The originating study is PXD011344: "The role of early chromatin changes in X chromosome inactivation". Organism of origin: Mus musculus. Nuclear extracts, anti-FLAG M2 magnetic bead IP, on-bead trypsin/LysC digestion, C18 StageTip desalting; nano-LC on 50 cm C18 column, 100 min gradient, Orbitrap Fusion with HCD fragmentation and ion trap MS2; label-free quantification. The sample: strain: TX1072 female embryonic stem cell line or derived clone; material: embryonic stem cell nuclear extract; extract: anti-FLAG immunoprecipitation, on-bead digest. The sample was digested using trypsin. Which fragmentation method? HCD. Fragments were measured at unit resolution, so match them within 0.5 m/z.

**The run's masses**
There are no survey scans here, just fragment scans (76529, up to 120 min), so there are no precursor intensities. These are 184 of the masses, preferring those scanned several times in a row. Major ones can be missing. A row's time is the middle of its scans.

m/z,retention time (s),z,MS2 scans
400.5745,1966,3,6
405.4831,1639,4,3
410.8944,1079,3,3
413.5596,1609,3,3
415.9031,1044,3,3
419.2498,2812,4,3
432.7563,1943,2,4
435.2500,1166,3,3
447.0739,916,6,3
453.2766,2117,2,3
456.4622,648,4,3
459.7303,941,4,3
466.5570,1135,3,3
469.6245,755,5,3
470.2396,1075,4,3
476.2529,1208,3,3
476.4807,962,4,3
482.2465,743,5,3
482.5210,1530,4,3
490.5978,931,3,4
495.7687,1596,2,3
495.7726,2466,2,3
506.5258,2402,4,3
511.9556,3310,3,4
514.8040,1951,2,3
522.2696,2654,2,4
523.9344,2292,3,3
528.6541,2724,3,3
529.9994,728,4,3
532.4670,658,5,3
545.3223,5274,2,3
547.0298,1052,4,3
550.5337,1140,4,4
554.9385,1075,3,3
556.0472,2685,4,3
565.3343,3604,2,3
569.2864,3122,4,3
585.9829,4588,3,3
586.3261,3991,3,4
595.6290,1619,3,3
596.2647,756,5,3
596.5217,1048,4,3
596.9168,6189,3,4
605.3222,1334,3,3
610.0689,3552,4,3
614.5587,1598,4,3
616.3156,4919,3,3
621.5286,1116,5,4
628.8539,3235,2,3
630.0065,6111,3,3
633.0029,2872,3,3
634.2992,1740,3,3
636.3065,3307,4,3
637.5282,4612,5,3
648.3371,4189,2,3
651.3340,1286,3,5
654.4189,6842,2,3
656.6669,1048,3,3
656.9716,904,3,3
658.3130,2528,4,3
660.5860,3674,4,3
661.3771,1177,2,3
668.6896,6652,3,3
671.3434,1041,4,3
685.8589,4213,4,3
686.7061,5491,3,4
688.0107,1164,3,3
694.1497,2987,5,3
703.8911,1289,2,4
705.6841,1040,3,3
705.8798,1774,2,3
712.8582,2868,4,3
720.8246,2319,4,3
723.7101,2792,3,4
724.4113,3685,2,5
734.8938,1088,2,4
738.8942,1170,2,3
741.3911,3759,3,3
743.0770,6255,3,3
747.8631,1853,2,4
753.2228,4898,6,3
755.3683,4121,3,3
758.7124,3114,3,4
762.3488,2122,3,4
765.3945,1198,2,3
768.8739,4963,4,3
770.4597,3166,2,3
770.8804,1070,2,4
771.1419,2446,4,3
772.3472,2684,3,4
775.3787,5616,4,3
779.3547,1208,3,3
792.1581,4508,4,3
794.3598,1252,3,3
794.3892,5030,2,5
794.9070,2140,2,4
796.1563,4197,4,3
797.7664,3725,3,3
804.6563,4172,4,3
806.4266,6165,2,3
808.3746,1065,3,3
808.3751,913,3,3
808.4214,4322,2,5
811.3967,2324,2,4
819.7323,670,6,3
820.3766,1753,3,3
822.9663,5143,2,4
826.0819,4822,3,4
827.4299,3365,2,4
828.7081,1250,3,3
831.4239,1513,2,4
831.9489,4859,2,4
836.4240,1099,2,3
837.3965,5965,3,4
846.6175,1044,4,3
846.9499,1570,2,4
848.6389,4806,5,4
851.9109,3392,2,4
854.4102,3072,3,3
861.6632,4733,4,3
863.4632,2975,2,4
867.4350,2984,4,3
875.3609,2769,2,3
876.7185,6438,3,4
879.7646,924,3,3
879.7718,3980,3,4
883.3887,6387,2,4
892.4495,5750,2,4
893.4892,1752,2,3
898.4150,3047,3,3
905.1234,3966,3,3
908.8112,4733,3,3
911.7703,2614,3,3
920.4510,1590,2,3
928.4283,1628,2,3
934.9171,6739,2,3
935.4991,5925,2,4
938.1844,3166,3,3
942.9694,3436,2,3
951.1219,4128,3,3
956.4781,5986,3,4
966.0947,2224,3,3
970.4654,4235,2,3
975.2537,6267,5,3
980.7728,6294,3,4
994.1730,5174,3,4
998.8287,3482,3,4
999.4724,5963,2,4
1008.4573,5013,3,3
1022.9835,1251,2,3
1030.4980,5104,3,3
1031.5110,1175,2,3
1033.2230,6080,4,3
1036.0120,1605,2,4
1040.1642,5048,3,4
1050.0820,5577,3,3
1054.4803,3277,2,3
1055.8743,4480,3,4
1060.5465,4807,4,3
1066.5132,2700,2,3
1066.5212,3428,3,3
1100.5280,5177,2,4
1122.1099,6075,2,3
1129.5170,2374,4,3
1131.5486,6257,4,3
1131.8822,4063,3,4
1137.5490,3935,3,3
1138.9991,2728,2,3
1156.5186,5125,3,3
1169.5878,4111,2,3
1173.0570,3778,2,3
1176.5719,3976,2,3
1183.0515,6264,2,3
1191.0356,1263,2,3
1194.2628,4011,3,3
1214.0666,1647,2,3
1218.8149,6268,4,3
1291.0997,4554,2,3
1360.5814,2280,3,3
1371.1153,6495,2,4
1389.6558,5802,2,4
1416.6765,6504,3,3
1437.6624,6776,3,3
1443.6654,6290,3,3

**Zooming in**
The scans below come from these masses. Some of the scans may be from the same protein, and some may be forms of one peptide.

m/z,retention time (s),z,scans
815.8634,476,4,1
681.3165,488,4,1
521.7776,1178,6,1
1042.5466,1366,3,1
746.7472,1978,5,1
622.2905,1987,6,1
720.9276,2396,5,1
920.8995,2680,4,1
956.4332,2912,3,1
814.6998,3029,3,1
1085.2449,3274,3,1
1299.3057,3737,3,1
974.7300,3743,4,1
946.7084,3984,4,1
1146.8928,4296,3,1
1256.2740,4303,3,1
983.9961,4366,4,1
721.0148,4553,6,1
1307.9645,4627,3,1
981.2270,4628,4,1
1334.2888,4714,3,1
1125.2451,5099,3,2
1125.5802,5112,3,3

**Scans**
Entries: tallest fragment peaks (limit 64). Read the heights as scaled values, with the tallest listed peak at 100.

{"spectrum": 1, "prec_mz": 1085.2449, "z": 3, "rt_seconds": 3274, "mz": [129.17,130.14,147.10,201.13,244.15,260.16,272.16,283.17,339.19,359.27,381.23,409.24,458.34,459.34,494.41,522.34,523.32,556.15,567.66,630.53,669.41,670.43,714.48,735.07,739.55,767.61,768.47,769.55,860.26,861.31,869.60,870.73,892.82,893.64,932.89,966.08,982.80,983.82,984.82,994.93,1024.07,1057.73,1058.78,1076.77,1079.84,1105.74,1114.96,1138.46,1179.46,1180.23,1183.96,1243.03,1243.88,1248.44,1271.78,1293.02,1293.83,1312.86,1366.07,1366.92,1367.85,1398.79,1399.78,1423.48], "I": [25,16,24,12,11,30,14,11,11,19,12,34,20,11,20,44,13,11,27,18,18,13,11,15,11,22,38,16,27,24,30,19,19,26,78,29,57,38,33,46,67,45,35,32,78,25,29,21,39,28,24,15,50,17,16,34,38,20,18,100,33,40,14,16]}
Candidates, best first:
- LASHIFVKEISQDSLAARDGN[Deamidated]IQEGDVVLK: 65%
- LASHIFVKEISQDSLAARDGNIQ[Deamidated]EGDVVLK: 10%
- LASHIFVKEISQ[Deamidated]DSLAARDGNIQEGDVVLK: 5%
- anything else: 20%
The fragments leave the site open.
Fragment ions (top candidate): [(129.17, "y1-H2O"), (147.10, "y1"), (244.15, "a3"), (260.16, "y2"), (272.16, "b3"), (359.27, "y3"), (381.23, "a4"), (409.24, "b4"), (458.34, "y4"), (494.41, "a5"), (522.34, "b5"), (523.32, "b5 M+1"), (630.53, "y6"), (669.41, "b6"), (735.07, "b13++"), (768.47, "b7"), (769.55, "b7 M+1"), (893.64, "y17++"), (932.89, "b26+++"), (966.08, "b27+++"), (994.93, "y27+++"), (1024.07, "y28+++"), (1114.96, "y21++"), (1179.46, "y22++"), (1183.96, "b22++"), (1243.88, "y23++"), (1248.44, "b23++"), (1293.02, "y24++"), (1312.86, "b24++"), (1366.92, "y25++"), (1398.79, "b26++"), (1423.48, "y26++")]

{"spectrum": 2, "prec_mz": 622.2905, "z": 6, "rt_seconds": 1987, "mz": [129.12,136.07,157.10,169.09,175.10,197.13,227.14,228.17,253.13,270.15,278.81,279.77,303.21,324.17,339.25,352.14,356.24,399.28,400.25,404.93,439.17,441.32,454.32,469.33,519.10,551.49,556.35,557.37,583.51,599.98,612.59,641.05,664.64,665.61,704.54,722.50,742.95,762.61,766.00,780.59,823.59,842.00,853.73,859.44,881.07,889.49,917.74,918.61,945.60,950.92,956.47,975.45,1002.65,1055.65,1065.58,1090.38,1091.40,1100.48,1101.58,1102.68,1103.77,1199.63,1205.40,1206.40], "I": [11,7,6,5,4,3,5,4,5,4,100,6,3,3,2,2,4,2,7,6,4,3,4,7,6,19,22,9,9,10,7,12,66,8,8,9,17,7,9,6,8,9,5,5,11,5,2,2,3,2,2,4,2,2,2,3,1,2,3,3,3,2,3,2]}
Candidates, best first:
- KVQIPVSHPDPEPVSDNEDDSYDEEVHDPRAGR: 99%
Fragment ions: [(136.07, "Y immonium"), (157.10, "y1-H2O"), (175.10, "y1"), (278.81, "y5++"), (303.21, "y3"), (356.24, "b3"), (404.93, "y7++"), (454.32, "y8++"), (469.33, "b4"), (551.49, "b10++"), (556.35, "y5"), (557.37, "y5 M+1"), (583.51, "y10++"), (599.98, "b11++"), (641.05, "y11++"), (664.64, "b12++"), (722.50, "y12++"), (766.00, "y13++"), (823.59, "y14++"), (881.07, "y15++"), (945.60, "y16++"), (1101.58, "b10"), (1102.68, "b10 M+1")]

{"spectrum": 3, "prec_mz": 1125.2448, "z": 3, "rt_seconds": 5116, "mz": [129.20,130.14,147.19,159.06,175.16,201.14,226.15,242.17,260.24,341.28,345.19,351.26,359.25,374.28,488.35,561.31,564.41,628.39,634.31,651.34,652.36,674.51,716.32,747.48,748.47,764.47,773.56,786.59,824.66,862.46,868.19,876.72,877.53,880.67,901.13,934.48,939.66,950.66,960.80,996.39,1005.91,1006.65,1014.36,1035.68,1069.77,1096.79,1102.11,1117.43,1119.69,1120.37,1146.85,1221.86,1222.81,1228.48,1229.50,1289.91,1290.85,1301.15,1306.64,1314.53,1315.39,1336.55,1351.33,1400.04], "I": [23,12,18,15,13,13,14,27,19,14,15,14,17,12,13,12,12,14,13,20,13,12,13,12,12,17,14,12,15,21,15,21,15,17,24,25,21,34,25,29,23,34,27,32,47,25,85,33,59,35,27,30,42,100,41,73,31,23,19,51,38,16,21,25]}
Candidates, best first:
- APGFGFGIAISGGRDNPHFQSGETSIVISDVLK: 90%
Fragment ions: [(147.19, "y1"), (226.15, "b3"), (242.17, "y2-H2O"), (260.24, "y2"), (341.28, "y3-H2O"), (345.19, "a4"), (359.25, "y3"), (561.31, "y5"), (634.31, "b7"), (674.51, "y6"), (747.48, "b8"), (773.56, "y7"), (876.72, "b18++ or y25+++"), (880.67, "y16++"), (901.13, "b27+++"), (1014.36, "b20++"), (1119.69, "precursor-H2O+++"), (1221.86, "y23++"), (1301.15, "b26++"), (1314.53, "y25++")]

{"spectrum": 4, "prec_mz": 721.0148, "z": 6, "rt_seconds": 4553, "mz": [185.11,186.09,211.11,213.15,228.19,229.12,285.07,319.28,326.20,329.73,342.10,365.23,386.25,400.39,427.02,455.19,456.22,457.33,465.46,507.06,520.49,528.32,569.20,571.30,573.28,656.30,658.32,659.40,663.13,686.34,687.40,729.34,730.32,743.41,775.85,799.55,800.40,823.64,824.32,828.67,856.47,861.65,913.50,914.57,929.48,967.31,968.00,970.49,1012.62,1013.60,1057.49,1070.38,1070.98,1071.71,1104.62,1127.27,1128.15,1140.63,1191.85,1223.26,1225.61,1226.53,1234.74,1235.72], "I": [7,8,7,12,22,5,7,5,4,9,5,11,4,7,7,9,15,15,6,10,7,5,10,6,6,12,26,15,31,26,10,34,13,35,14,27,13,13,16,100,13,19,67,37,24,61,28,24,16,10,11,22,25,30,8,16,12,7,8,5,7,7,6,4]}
Candidates, best first:
- DERATLLNVPDLSDSIHSANASERDDISEIQSLASDHSGR: 90%
Fragment ions: [(319.28, "y3"), (329.73, "y6++"), (365.23, "y7++"), (400.39, "b7++"), (455.19, "b4-NH3"), (456.22, "y4"), (465.46, "y9++"), (507.06, "b9++"), (571.30, "y5"), (573.28, "b5"), (658.32, "y6"), (659.40, "y6 M+1"), (686.34, "b6"), (687.40, "b6 M+1"), (729.34, "y7"), (730.32, "y7 M+1"), (799.55, "b7"), (800.40, "b7 M+1"), (861.65, "y24+++ or b16-H2O++"), (913.50, "b8"), (914.57, "b8 M+1"), (929.48, "y9"), (1012.62, "b9"), (1013.60, "b9 M+1"), (1057.49, "y10"), (1071.71, "y30+++"), (1223.26, "y23++")]

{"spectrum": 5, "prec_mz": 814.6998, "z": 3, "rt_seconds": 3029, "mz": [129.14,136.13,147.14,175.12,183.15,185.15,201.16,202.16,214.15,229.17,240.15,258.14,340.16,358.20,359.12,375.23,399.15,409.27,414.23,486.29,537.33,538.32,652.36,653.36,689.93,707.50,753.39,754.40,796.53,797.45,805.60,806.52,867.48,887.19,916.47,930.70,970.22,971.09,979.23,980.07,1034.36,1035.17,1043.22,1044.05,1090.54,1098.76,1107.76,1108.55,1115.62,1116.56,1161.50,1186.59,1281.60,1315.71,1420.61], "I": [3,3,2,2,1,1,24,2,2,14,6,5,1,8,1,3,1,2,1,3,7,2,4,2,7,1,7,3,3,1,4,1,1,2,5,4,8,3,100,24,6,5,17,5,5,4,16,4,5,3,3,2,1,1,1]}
Candidates, best first:
- DLEQPSYRYEASSYTDQFSR: 99%
Fragment ions: [(136.13, "Y immonium"), (175.12, "y1"), (201.16, "a2"), (229.17, "b2"), (358.20, "b3"), (359.12, "b3 M+1"), (409.27, "y3"), (486.29, "b4"), (537.33, "y4"), (538.32, "y4 M+1"), (753.39, "y6"), (754.40, "y6 M+1"), (796.53, "y13-H2O++"), (805.60, "y13++"), (916.47, "y7"), (930.70, "y15++"), (970.22, "y16-H2O++"), (979.23, "y16++"), (1043.22, "y17++"), (1090.54, "y9"), (1107.76, "y18++"), (1161.50, "y10"), (1281.60, "b10")]

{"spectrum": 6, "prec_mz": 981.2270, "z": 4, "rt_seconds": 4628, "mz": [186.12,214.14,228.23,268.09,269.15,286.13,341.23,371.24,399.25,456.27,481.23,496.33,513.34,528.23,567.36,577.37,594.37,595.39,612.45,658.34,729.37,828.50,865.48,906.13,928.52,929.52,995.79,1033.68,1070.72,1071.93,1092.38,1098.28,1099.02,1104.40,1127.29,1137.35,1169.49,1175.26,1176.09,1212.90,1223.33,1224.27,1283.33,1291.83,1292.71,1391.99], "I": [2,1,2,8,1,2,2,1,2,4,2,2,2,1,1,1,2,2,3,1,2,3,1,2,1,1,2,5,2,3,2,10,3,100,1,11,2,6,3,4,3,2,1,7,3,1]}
Candidates, best first:
- ATLLNVPDLSDSIHSANASERDDISEIQSLASDHSGR picked at isotope +1: 35%
- anything else: 65%
Fragment ions: [(399.25, "b4"), (456.27, "y4"), (513.34, "b5"), (595.39, "b6-NH3"), (612.45, "b6"), (729.37, "y7"), (1098.28, "y31-NH3+++ or y31-H2O+++"), (1137.35, "y32+++"), (1175.26, "y33+++"), (1212.90, "y34+++"), (1223.33, "y23++"), (1291.83, "y24++")]

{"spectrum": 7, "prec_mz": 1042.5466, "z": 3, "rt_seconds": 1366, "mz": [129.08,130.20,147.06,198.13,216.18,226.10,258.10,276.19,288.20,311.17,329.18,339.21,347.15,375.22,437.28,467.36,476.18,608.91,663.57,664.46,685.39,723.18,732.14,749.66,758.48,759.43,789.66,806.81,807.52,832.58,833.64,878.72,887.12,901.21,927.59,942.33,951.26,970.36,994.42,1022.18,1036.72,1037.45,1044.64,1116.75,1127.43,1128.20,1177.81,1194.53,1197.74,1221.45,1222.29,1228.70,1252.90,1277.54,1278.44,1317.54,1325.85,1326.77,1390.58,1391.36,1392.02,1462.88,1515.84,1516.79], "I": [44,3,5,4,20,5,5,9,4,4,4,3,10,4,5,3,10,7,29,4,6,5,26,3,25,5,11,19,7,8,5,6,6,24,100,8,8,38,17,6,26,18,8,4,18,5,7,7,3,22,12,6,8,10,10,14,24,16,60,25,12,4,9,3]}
Candidates, best first:
- MSKPGAISTPVKHVDDHPPKAVEEVTVEK: 99%
Fragment ions: [(129.08, "y1-H2O"), (147.06, "y1"), (258.10, "y2-H2O"), (276.19, "y2"), (288.20, "y5++"), (329.18, "b3-H2O"), (347.15, "b3"), (375.22, "y3"), (437.28, "b9++"), (476.18, "y4"), (663.57, "y12++"), (685.39, "b7"), (732.14, "y13++ or b21+++"), (789.66, "y14++"), (832.58, "b16++"), (901.21, "b17++"), (927.59, "y26+++"), (951.26, "b27+++"), (970.36, "b10"), (1036.72, "precursor-H2O+++"), (1127.43, "y20++"), (1177.81, "y21++"), (1197.74, "b12"), (1221.45, "y22++"), (1228.70, "y11"), (1277.54, "y23++"), (1317.54, "b13-NH3 or b25-NH3++"), (1325.85, "y12 or b25++"), (1390.58, "y26++"), (1462.88, "y13")]

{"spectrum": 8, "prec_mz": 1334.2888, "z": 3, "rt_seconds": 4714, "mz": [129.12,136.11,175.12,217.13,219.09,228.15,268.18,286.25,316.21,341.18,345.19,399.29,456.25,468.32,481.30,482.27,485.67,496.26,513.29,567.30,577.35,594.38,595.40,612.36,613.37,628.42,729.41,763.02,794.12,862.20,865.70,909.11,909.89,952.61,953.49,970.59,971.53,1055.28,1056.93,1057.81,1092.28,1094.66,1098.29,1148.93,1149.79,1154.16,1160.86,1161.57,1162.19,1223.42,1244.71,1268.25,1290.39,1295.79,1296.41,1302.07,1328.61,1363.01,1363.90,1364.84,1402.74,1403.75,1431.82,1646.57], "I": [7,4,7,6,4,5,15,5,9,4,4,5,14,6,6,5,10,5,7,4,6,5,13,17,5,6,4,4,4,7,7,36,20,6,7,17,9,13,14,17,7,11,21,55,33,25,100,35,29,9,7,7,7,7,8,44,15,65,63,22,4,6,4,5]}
Candidates, best first: unassigned

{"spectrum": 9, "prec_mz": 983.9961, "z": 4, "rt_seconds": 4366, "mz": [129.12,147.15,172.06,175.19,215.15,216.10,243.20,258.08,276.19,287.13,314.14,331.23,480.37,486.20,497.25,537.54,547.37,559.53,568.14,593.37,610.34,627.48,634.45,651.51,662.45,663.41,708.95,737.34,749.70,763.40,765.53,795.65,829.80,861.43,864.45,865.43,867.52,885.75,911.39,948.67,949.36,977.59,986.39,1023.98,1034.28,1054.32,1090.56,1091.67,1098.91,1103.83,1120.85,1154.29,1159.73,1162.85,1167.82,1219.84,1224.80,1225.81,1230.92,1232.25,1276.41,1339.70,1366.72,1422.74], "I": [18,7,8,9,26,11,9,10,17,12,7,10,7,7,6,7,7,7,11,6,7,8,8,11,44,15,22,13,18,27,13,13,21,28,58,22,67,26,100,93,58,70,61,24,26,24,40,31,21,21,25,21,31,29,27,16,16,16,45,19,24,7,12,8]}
Candidates, best first:
- EISQDSLAARDGNIQEGDVVLKINGTVTENMSLTDAK picked at isotope +1: 80%
- EISQDSLAARDGNIQEGDVVLKIN[Deamidated]GTVTENMSLTDAK: 10%
Deamidation and a 13C precursor both add about 1 Da.
Fragment ions (top candidate): [(129.12, "y1-H2O"), (147.15, "y1"), (215.15, "a2"), (243.20, "b2"), (547.37, "y5"), (634.45, "y6"), (765.53, "y7"), (861.43, "y8-H2O or y16++"), (864.45, "b16++"), (1120.85, "y32+++"), (1167.82, "y22++"), (1230.92, "y35+++"), (1339.70, "b13-H2O"), (1366.72, "y13")]

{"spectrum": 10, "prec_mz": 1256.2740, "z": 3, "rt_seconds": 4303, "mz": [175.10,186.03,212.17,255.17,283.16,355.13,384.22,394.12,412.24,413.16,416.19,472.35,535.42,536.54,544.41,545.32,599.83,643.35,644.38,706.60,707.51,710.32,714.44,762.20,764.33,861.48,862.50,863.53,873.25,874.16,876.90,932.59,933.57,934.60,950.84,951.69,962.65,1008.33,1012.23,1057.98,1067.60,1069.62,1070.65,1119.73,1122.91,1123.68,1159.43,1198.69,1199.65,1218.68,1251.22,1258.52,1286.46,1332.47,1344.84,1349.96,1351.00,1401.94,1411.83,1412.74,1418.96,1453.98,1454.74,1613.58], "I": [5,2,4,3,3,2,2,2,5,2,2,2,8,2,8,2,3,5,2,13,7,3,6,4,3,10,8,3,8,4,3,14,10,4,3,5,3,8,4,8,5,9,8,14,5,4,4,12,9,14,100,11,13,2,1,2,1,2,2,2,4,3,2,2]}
Candidates, best first:
- GGPAEGQLQENDRVAMVNGVSMDNVEHAFAVQQLR: 99%
Fragment ions: [(175.10, "y1"), (212.17, "b3"), (255.17, "a4"), (283.16, "b4"), (412.24, "b5"), (413.16, "b5 M+1"), (416.19, "y3"), (535.42, "y9++"), (544.41, "y4"), (545.32, "y4 M+1"), (599.83, "y10++"), (643.35, "y5"), (644.38, "y5 M+1"), (706.60, "y12++"), (710.32, "b8"), (714.44, "y6"), (861.48, "y7"), (876.90, "b17++"), (932.59, "y8"), (933.57, "y8 M+1"), (962.65, "b19++"), (1008.33, "y18++"), (1012.23, "b20++"), (1057.98, "y19++ or y28+++"), (1069.62, "y9"), (1198.69, "y10"), (1199.65, "y10 M+1"), (1218.68, "y33+++"), (1286.46, "y23++"), (1411.83, "y12"), (1412.74, "y12 M+1"), (1453.98, "b28++")]

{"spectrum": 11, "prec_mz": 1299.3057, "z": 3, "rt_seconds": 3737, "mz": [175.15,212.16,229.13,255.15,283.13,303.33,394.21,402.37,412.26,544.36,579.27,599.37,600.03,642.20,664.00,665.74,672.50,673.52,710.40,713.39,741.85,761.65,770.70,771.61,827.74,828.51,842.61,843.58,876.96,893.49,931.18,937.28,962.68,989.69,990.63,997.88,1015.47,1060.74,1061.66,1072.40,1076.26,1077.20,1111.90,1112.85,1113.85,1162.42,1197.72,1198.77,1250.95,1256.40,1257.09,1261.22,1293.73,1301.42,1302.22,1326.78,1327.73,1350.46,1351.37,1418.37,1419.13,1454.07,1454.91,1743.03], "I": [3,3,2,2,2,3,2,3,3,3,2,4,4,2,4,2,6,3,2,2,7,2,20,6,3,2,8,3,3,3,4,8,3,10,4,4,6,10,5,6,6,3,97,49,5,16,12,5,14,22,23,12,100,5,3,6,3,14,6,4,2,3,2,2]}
Candidates, best first:
- GGPAEGQLQENDRVAMVNGVSMDNVEHAFAVQQLRK picked at isotope +1: 60%
- GGPAEGQLQENDRVAMVNGVSMDN[Deamidated]VEHAFAVQQLRK: 15%
- GGPAEGQLQENDRVAMVN[Deamidated]GVSMDNVEHAFAVQQLRK: 15%
- anything else: 10%
Fragment ions (top candidate): [(212.16, "b3"), (283.13, "b4"), (303.33, "y2"), (394.21, "b5-H2O"), (412.26, "b5"), (544.36, "y4"), (664.00, "y11++"), (672.50, "y5"), (673.52, "y5 M+1"), (710.40, "b8"), (713.39, "y12++"), (770.70, "y13++"), (842.61, "y7"), (843.58, "y7 M+1"), (876.96, "b17++"), (893.49, "y15++"), (937.28, "y16++"), (962.68, "b19++"), (989.69, "y8"), (990.63, "y8 M+1"), (1060.74, "y9"), (1061.66, "y9 M+1"), (1072.40, "y19++"), (1111.90, "b22-H2O++ or b32-H2O+++"), (1197.72, "y10"), (1198.77, "y10 M+1"), (1261.22, "y34+++"), (1326.78, "y11"), (1327.73, "y11 M+1"), (1350.46, "y24++"), (1418.37, "b27++")]

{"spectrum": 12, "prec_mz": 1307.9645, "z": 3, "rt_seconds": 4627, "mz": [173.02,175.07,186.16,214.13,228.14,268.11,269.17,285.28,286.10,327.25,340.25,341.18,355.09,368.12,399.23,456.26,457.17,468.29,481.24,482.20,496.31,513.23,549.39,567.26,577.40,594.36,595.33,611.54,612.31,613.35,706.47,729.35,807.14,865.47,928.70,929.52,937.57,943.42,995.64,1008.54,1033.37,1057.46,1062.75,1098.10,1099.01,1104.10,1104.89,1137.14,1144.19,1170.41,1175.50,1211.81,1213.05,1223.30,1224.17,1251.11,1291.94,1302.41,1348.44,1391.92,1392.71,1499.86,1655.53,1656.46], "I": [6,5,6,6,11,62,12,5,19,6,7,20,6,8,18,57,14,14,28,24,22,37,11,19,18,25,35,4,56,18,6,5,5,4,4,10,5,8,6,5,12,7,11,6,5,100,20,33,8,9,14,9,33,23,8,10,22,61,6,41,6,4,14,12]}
Candidates, best first:
- ATLLNVPDLSDSIHSANASERDDISEIQSLASDHSGR picked at isotope +1: 60%
- ATLLNVPDLSDSIHSAN[Deamidated]ASERDDISEIQSLASDHSGR: 15%
- ATLLNVPDLSDSIHSANASER[Deamidated]DDISEIQSLASDHSGR: 5%
- anything else: 20%
Fragment ions (top candidate): [(173.02, "b2"), (175.07, "y1"), (214.13, "y2-H2O"), (268.11, "b3-H2O"), (286.10, "b3"), (399.23, "b4"), (456.26, "y4"), (457.17, "y4 M+1"), (496.31, "b5-NH3"), (513.23, "b5"), (594.36, "b6-H2O"), (595.33, "b6-NH3"), (612.31, "b6"), (613.35, "b6 M+1"), (729.35, "y7"), (865.47, "y16++"), (929.52, "y9"), (937.57, "b9"), (943.42, "y17++"), (995.64, "y28+++"), (1033.37, "y29+++"), (1057.46, "y10"), (1104.10, "y31+++"), (1137.14, "y32+++"), (1144.19, "y21++"), (1170.41, "y11 or y22-H2O++"), (1211.81, "b23++"), (1213.05, "y34+++"), (1223.30, "y23++"), (1291.94, "y24++"), (1391.92, "y26++"), (1499.86, "y14"), (1655.53, "y31++")]

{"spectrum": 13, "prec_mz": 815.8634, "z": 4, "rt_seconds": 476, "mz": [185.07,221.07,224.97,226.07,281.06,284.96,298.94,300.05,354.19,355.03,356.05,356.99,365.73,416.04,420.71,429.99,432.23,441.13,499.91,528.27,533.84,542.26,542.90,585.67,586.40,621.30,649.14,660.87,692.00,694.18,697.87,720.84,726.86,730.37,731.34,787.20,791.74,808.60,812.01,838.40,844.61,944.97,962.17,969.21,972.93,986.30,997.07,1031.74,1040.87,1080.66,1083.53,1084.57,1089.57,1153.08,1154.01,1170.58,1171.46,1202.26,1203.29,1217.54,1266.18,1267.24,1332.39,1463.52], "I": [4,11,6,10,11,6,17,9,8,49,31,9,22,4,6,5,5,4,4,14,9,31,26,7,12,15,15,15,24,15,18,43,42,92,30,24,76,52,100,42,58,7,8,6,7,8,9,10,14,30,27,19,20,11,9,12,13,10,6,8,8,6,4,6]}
Candidates, best first:
- SQSRS[Phospho]PDQRSEPSDHSTQSPQQPSNGSLR: 35%
- S[Phospho]QSRSPDQRSEPSDHSTQSPQQPSNGSLR: 25%
- SQS[Phospho]RSPDQRSEPSDHSTQSPQQPSNGSLR: 15%
- anything else: 25%
The fragments leave the site open.
Fragment ions (top candidate): [(365.73, "y7++"), (429.99, "y8++"), (432.23, "y4"), (441.13, "b4-H2O"), (528.27, "b5-H3PO4 or y5-H2O"), (542.26, "y15+++ or y10++"), (585.67, "y11++"), (694.18, "b19-H3PO4+++"), (697.87, "b18+++"), (726.86, "b19+++"), (730.37, "y7"), (731.34, "y7 M+1"), (791.74, "precursor-H3PO4++++"), (808.60, "y22+++"), (838.40, "b7"), (844.61, "b22+++"), (962.17, "y18++"), (972.93, "b17-H2O++"), (997.07, "b18-H3PO4++ or b28-H3PO4+++"), (1040.87, "b19-H3PO4++"), (1080.66, "b19-H2O++"), (1083.53, "y10"), (1084.57, "y10 M+1"), (1089.57, "b19++"), (1153.08, "b21-H3PO4++"), (1170.58, "y11"), (1202.26, "b21++"), (1217.54, "b22-H3PO4++"), (1266.18, "b22++")]

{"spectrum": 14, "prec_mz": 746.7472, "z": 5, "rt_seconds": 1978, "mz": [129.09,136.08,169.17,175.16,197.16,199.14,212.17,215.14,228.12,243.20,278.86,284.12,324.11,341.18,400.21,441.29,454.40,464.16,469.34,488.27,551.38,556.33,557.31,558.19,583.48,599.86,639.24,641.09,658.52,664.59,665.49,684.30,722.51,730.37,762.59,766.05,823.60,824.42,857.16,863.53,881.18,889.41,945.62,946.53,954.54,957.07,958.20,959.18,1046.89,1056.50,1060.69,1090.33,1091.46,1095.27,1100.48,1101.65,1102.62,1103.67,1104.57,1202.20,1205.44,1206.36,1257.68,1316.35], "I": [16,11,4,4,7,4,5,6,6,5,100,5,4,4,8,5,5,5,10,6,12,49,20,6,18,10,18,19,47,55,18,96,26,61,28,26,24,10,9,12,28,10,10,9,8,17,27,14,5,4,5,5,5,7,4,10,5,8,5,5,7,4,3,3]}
Candidates, best first:
- KVQIPVSHPDPEPVSDNEDDSYDEEVHDPRAGR picked at isotope +1: 60%
- KVQIPVSHPDPEPVSDN[Deamidated]EDDSYDEEVHDPRAGR: 25%
- anything else: 15%
Deamidation and a 13C precursor both add about 1 Da.
Fragment ions (top candidate): [(136.08, "Y immonium"), (175.16, "y1"), (215.14, "y2-NH3"), (228.12, "b2"), (278.86, "y5++"), (454.40, "y8++"), (469.34, "b4"), (551.38, "b10++"), (556.33, "y5"), (557.31, "y5 M+1"), (583.48, "y10++"), (599.86, "b11++"), (641.09, "y11++"), (664.59, "b12++"), (722.51, "y12++"), (762.59, "b14++"), (766.05, "y13++"), (823.60, "y14++"), (863.53, "b16++"), (881.18, "y15++"), (889.41, "b8 or y8-H2O"), (945.62, "y16++"), (1101.65, "b10"), (1102.62, "b10 M+1"), (1103.67, "y19++")]

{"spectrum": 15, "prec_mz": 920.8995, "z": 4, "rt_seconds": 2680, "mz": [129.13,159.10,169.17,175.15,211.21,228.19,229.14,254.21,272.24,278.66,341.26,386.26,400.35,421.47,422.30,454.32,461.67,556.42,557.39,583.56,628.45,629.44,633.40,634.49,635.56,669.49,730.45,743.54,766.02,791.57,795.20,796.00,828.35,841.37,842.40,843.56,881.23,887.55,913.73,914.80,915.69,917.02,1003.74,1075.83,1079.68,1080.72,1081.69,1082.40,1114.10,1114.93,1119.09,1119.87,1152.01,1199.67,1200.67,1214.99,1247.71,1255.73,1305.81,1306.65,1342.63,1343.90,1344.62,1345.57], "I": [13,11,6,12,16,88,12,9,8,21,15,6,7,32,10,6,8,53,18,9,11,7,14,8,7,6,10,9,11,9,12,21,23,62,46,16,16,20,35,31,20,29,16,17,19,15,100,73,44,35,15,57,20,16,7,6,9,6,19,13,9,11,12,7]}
Compared with scan 2, this peptide measures about 48.13 Da lighter. Recurring here: scan 2's y1, y5, y5++, y8++, y10++, y13++ and y15++.
Candidates, best first:
- VQIPVSHPDPEPVS[Phospho]DNEDDSYDEEVHDPRAGR: 55%
- VQIPVS[Phospho]HPDPEPVSDNEDDSYDEEVHDPRAGR: 15%
- VQIPVSHPDPEPVSDNEDDSY[Phospho]DEEVHDPRAGR: 10%
- anything else: 20%
The fragments leave the site open.
Fragment ions (top candidate): [(175.15, "y1"), (211.21, "b2-NH3"), (228.19, "b2"), (278.66, "y5++"), (341.26, "b3"), (454.32, "y8++"), (556.42, "y5"), (557.39, "y5 M+1"), (583.56, "y10++"), (743.54, "b7-H2O"), (766.02, "y13++"), (796.00, "y20+++"), (828.35, "y21+++"), (881.23, "y15++"), (887.55, "b16-H2O++"), (1075.83, "b19++ or y28-H2O+++"), (1081.69, "y29-H3PO4+++ or y28+++"), (1114.10, "y29+++"), (1119.87, "b20++"), (1152.01, "b21-H3PO4++ or y30+++"), (1199.67, "b11"), (1200.67, "b11 M+1"), (1305.81, "y23-H3PO4++ or y22++")]

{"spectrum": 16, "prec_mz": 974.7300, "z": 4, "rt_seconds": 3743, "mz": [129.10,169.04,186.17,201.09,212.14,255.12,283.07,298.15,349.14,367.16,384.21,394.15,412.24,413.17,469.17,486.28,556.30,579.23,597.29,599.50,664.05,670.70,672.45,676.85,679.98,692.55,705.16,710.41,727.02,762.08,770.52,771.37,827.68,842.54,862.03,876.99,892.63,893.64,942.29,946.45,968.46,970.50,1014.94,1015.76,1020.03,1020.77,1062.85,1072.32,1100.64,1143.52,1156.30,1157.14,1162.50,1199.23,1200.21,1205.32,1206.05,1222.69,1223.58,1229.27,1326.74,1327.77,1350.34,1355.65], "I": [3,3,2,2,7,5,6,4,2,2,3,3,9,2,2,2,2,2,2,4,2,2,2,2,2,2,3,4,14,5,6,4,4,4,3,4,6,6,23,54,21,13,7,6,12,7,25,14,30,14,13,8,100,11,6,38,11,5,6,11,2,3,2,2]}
Candidates, best first:
- GGPAEGQLQENDRVAMVNGVSMDNVEHAFAVQQLRK picked at isotope +1: 85%
- anything else: 15%
Fragment ions: [(129.10, "y1-H2O"), (212.14, "b3"), (255.12, "a4"), (283.07, "b4"), (384.21, "a5"), (394.15, "b5-H2O"), (412.24, "b5"), (413.17, "b5 M+1"), (469.17, "b6"), (597.29, "b7"), (599.50, "y10++"), (664.05, "y11++"), (672.45, "y5"), (676.85, "b13++"), (710.41, "b8"), (762.08, "b15++"), (770.52, "y13++"), (842.54, "y7"), (876.99, "b17++"), (893.64, "y15++"), (1020.03, "y27+++"), (1062.85, "y28+++"), (1072.32, "y19++"), (1100.64, "y29+++"), (1156.30, "y31-H2O+++ or y31-NH3+++"), (1205.32, "y32+++"), (1326.74, "y11")]

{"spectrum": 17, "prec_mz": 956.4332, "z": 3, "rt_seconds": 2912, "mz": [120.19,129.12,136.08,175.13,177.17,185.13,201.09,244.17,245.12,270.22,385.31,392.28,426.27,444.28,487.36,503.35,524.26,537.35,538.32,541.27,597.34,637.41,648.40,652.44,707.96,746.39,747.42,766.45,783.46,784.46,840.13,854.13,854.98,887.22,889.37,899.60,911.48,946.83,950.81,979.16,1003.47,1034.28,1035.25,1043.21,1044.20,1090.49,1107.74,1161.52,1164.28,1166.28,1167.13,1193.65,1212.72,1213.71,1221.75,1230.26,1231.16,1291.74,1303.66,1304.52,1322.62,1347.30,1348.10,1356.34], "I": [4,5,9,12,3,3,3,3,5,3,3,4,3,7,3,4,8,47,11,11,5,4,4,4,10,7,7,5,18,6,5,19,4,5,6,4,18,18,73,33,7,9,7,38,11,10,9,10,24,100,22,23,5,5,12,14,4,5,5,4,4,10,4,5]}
Against scan 5, the neutral mass is about 425.20 Da heavier. The peaks in common include that scan's y1, y4, y9, y10, y16++, y17++ and y18++. Moved by the same mass: that scan's b3 to 783.46 (b7 here), b4 to 911.48 (b8 here).
Candidates, best first:
- [Gln->pyro-Glu]-QASRDLEQPSYRYEASSYTDQFSR: 99%
Fragment ions: [(120.19, "F immonium"), (136.08, "Y immonium"), (175.13, "y1"), (244.17, "y2-H2O"), (245.12, "y2-NH3"), (270.22, "b3"), (426.27, "b4"), (524.26, "b5-NH3"), (537.35, "y4"), (538.32, "y4 M+1"), (541.27, "b5"), (637.41, "b6-NH3"), (652.44, "y5"), (707.96, "b12++"), (766.45, "b7-NH3"), (783.46, "b7"), (784.46, "b7 M+1"), (854.13, "b14++"), (887.22, "y14++"), (889.37, "b15++"), (911.48, "b8"), (950.81, "precursor-H2O+++"), (979.16, "y16++"), (1003.47, "y8"), (1043.21, "y17++"), (1090.49, "y9"), (1107.74, "y18++"), (1161.52, "y10"), (1164.28, "y19++"), (1166.28, "b20++"), (1212.72, "y20-H2O++"), (1221.75, "y20++"), (1230.26, "b21++"), (1303.66, "b22++"), (1347.30, "b23++")]

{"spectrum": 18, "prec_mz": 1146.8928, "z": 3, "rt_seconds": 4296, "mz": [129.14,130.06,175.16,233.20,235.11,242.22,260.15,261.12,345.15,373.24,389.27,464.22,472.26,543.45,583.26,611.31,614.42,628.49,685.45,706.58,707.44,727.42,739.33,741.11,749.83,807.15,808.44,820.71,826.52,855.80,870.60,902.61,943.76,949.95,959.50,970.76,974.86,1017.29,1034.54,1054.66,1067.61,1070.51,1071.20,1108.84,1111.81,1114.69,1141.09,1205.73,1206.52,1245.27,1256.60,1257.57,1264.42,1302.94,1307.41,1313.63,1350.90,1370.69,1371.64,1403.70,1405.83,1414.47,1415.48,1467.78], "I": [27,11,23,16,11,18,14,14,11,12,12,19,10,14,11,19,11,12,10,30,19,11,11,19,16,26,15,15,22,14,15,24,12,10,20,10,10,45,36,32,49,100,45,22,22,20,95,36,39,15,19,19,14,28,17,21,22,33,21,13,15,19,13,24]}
Candidates, best first:
- DNPHFQSGETSIVISDVLKGGPAEGQLQENDR picked at isotope +1: 90%
Fragment ions: [(175.16, "y1"), (464.22, "b4"), (583.26, "a5"), (611.31, "b5"), (739.33, "b6"), (807.15, "b15++"), (808.44, "b7-H2O"), (826.52, "b7"), (902.61, "y7"), (959.50, "y8"), (970.76, "b18++"), (1034.54, "b19++"), (1070.51, "y30+++ or y9-H2O"), (1256.60, "y11"), (1313.63, "y12 or b12"), (1370.69, "y13"), (1371.64, "y13 M+1"), (1414.47, "y27++")]

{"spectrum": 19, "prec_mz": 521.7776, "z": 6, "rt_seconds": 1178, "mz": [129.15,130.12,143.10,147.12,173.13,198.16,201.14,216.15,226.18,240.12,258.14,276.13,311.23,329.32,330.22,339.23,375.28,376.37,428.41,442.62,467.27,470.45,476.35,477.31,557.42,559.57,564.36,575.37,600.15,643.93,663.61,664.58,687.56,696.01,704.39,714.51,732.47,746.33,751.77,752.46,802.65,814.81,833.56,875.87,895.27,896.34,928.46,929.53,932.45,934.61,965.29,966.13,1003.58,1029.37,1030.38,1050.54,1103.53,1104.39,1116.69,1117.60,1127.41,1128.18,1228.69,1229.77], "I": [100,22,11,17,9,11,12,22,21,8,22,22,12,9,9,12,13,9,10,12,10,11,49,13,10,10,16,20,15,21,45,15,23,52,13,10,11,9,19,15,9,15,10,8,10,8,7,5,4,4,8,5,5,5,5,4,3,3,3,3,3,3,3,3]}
Same neutral mass as scan 7, in a different charge state, but 3 min earlier. Recurring here: that scan's y1, y2, y3, y4, y11, y12++ and y20++.
Candidates, best first:
- MSKPGAISTPVKHVDDHPPKAVEEVTVEK: 99%
Fragment ions: [(129.15, "y1-H2O"), (147.12, "y1"), (201.14, "b2-H2O"), (258.14, "y2-H2O"), (276.13, "y2"), (375.28, "y3"), (476.35, "y4"), (477.31, "y4 M+1"), (575.37, "y5"), (643.93, "y17+++"), (663.61, "y12++"), (704.39, "y6"), (751.77, "y20+++"), (833.56, "y7"), (875.87, "y24+++"), (932.45, "y8"), (965.29, "y17++"), (1003.58, "y9"), (1029.37, "y18++"), (1127.41, "y20++"), (1228.69, "y11")]

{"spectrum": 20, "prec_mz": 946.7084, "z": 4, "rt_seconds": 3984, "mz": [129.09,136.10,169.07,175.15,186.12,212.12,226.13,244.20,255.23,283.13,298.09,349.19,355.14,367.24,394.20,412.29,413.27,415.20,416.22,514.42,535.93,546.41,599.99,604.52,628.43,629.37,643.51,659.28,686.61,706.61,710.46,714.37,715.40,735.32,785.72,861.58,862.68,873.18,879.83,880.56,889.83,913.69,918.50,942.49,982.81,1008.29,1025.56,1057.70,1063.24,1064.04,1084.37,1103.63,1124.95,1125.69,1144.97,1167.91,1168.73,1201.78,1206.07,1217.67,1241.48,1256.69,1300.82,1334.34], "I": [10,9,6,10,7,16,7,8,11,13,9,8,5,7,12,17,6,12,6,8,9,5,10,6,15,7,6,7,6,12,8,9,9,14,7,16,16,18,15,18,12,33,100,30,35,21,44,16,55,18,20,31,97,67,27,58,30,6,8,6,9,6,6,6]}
Candidates, best first:
- GGPAEGQLQENDRVAM[Oxidation]VNGVSMDNVEHAFAVQQLR picked at isotope +1: 55%
- GGPAEGQLQENDRVAM[Oxidation]VN[Deamidated]GVSMDNVEHAFAVQQLR: 30%
- anything else: 15%
Deamidation and a 13C precursor both add about 1 Da.
Fragment ions (top candidate): [(175.15, "y1"), (212.12, "b3"), (255.23, "a4"), (283.13, "b4"), (394.20, "b5-H2O"), (412.29, "b5"), (413.27, "b5 M+1"), (599.99, "y10++"), (643.51, "y5"), (706.61, "y12++"), (710.46, "b8"), (714.37, "y6"), (861.58, "y7"), (873.18, "y15++"), (982.81, "y26+++"), (1008.29, "y18++"), (1025.56, "y27+++"), (1057.70, "y19++"), (1063.24, "y28+++ or b21++"), (1124.95, "y30+++"), (1167.91, "y31+++")]

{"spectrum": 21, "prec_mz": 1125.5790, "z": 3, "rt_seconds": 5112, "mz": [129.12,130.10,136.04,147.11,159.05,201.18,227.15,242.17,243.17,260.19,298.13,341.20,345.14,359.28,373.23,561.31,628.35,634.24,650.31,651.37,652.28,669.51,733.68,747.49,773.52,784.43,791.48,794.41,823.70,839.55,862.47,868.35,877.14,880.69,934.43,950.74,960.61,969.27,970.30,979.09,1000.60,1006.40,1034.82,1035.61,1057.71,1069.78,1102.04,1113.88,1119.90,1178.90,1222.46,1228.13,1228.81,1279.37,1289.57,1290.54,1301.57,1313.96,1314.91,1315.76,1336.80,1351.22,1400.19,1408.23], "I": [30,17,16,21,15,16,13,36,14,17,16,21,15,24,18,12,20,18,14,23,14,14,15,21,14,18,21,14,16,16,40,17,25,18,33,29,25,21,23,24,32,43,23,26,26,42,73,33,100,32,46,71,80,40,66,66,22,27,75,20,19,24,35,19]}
Compared with scan 3, this peptide measures about 1.00 Da heavier. Recurring here: that scan's b26++, y1, y2, y3, y5, y7, y16++ and y25++.
Candidates, best first:
- APGFGFGIAISGGRDN[Deamidated]PHFQSGETSIVISDVLK: 60%
- APGFGFGIAISGGRDNPHFQSGETSIVISDVLK picked at isotope +1: 10%
- APGFGFGIAISGGR[Deamidated]DNPHFQSGETSIVISDVLK: 5%
- APGFGFGIAISGGRDNPHFQ[Deamidated]SGETSIVISDVLK: 5%
- anything else: 20%
Fragment ions (top candidate): [(129.12, "y1-H2O"), (147.11, "y1"), (242.17, "y2-H2O"), (260.19, "y2"), (341.20, "y3-H2O"), (345.14, "a4"), (359.28, "y3"), (373.23, "b4"), (561.31, "y5"), (634.24, "b7"), (747.49, "b8"), (773.52, "y7"), (877.14, "b18++ or y25+++"), (880.69, "y16++"), (950.74, "b19++"), (1006.40, "b30+++"), (1069.78, "y31+++"), (1102.04, "y32+++"), (1119.90, "precursor-H2O+++"), (1178.90, "y22++"), (1222.46, "y23++"), (1279.37, "y24++"), (1301.57, "b26++"), (1314.91, "y25++"), (1351.22, "b27++"), (1400.19, "y27++")]

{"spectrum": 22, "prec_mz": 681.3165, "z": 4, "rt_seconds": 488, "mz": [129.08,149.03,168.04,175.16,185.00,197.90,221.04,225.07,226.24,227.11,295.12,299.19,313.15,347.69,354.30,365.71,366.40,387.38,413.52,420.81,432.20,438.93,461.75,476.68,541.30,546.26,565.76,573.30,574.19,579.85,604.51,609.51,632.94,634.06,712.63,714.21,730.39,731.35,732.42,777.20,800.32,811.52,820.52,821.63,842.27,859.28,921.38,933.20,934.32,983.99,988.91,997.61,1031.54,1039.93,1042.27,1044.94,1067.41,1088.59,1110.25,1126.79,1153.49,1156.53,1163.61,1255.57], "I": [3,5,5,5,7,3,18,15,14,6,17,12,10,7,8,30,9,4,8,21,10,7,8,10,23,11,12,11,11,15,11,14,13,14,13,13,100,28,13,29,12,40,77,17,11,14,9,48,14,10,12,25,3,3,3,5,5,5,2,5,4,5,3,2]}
Candidates, best first:
- SPDQRSEPSDHSTQSPQQPSNGSLR: 99%
Fragment ions: [(175.16, "y1"), (185.00, "b2"), (365.71, "y7++"), (432.20, "y4"), (546.26, "y5"), (579.85, "b16+++"), (609.51, "y17+++"), (712.63, "b13++"), (730.39, "y7"), (731.35, "y7 M+1"), (777.20, "b14++"), (800.32, "b7"), (811.52, "b15-H2O++"), (820.52, "b15++"), (933.20, "b17++"), (1153.49, "y11-NH3")]

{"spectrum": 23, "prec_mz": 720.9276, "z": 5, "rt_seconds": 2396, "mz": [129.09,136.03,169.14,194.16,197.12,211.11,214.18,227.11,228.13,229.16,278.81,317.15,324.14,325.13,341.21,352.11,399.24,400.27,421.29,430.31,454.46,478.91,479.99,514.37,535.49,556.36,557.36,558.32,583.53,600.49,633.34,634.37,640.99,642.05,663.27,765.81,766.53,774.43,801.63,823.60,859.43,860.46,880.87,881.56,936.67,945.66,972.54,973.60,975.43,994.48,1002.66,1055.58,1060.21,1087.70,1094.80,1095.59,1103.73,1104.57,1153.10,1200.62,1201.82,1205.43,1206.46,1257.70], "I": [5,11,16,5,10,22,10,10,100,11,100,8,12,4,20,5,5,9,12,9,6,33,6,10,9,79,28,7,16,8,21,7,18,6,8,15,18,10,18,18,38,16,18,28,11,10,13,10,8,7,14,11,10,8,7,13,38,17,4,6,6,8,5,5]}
Relative to scan 2, this peptide measures about 128.10 Da lighter. The peaks in common include scan 2's y5++, y8++, y10++, y11++, y13++, y14++, y15++ and y16++. Moved by the same mass, divided by the ion's charge: scan 2's b3 to 228.13 (b2 here), b4 to 341.21 (b3 here), b12++ to 600.49 (b11++ here).
Candidates, best first:
- VQIPVSHPDPEPVSDNEDDSYDEEVHDPRAGR: 99%
Fragment ions: [(136.03, "Y immonium"), (211.11, "b2-NH3"), (214.18, "y2-H2O"), (228.13, "b2"), (278.81, "y5++"), (324.14, "b3-NH3"), (341.21, "b3"), (454.46, "y8++"), (556.36, "y5"), (557.36, "y5 M+1"), (583.53, "y10++"), (600.49, "b11++"), (640.99, "y11++"), (765.81, "y13++"), (801.63, "y21+++"), (823.60, "y14++"), (880.87, "y15++"), (945.66, "y16++"), (1002.66, "y17++"), (1060.21, "y18++"), (1087.70, "y29+++"), (1103.73, "y19++"), (1153.10, "y20++")]

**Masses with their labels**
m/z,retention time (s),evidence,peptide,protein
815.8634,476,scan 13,SQSRS[Phospho]PDQRSEPSDHSTQSPQQPSNGSLR (only a guess),"Tjp1, if the peptide is right"
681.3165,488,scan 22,SPDQRSEPSDHSTQSPQQPSNGSLR,Tjp1
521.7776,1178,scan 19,MSKPGAISTPVKHVDDHPPKAVEEVTVEK,Tjp1
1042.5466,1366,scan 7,MSKPGAISTPVKHVDDHPPKAVEEVTVEK,Tjp1
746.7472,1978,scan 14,KVQIPVSHPDPEPVSDNEDDSYDEEVHDPRAGR picked at isotope +1 (uncertain),Tjp1
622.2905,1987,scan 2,KVQIPVSHPDPEPVSDNEDDSYDEEVHDPRAGR,Tjp1
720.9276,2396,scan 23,VQIPVSHPDPEPVSDNEDDSYDEEVHDPRAGR,Tjp1
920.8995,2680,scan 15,VQIPVSHPDPEPVS[Phospho]DNEDDSYDEEVHDPRAGR (uncertain),"Tjp1, if the peptide is right"
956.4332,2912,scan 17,[Gln->pyro-Glu]-QASRDLEQPSYRYEASSYTDQFSR,a variant or close relative of Tjp1
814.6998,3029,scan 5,DLEQPSYRYEASSYTDQFSR,a variant or close relative of Tjp1
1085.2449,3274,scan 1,LASHIFVKEISQDSLAARDGN[Deamidated]IQEGDVVLK (site uncertain),Tjp1
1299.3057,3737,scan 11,GGPAEGQLQENDRVAMVNGVSMDNVEHAFAVQQLRK picked at isotope +1 (modification uncertain),Tjp1
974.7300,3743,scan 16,GGPAEGQLQENDRVAMVNGVSMDNVEHAFAVQQLRK picked at isotope +1,Tjp1
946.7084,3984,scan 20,GGPAEGQLQENDRVAM[Oxidation]VNGVSMDNVEHAFAVQQLR picked at isotope +1 (uncertain),Tjp1
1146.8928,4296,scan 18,DNPHFQSGETSIVISDVLKGGPAEGQLQENDR picked at isotope +1,Tjp1
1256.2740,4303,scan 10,GGPAEGQLQENDRVAMVNGVSMDNVEHAFAVQQLR,Tjp1
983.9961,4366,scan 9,EISQDSLAARDGNIQEGDVVLKINGTVTENMSLTDAK picked at isotope +1 (uncertain),Tjp1
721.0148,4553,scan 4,DERATLLNVPDLSDSIHSANASERDDISEIQSLASDHSGR,Tjp1
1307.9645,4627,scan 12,ATLLNVPDLSDSIHSANASERDDISEIQSLASDHSGR picked at isotope +1 (uncertain),"Tjp1, if the peptide is right"
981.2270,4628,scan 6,ATLLNVPDLSDSIHSANASERDDISEIQSLASDHSGR picked at isotope +1 (only a guess),"Tjp1, if the peptide is right"
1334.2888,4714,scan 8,not assigned,-
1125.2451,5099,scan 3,APGFGFGIAISGGRDNPHFQSGETSIVISDVLK,Tjp1
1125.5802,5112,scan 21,APGFGFGIAISGGRDN[Deamidated]PHFQSGETSIVISDVLK (uncertain),"Tjp1, if the peptide is right"

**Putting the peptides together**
- Scans 1, 2, 3, 4, 5, 7, 9, 10, 11, 14, 16, 17, 18, 19, 20, 22 and 23: 13 peptides of Tight junction protein 1 (Tjp1, P39447) or of its close relatives. Scans 6, 12, 13, 15 and 21 may belong here too.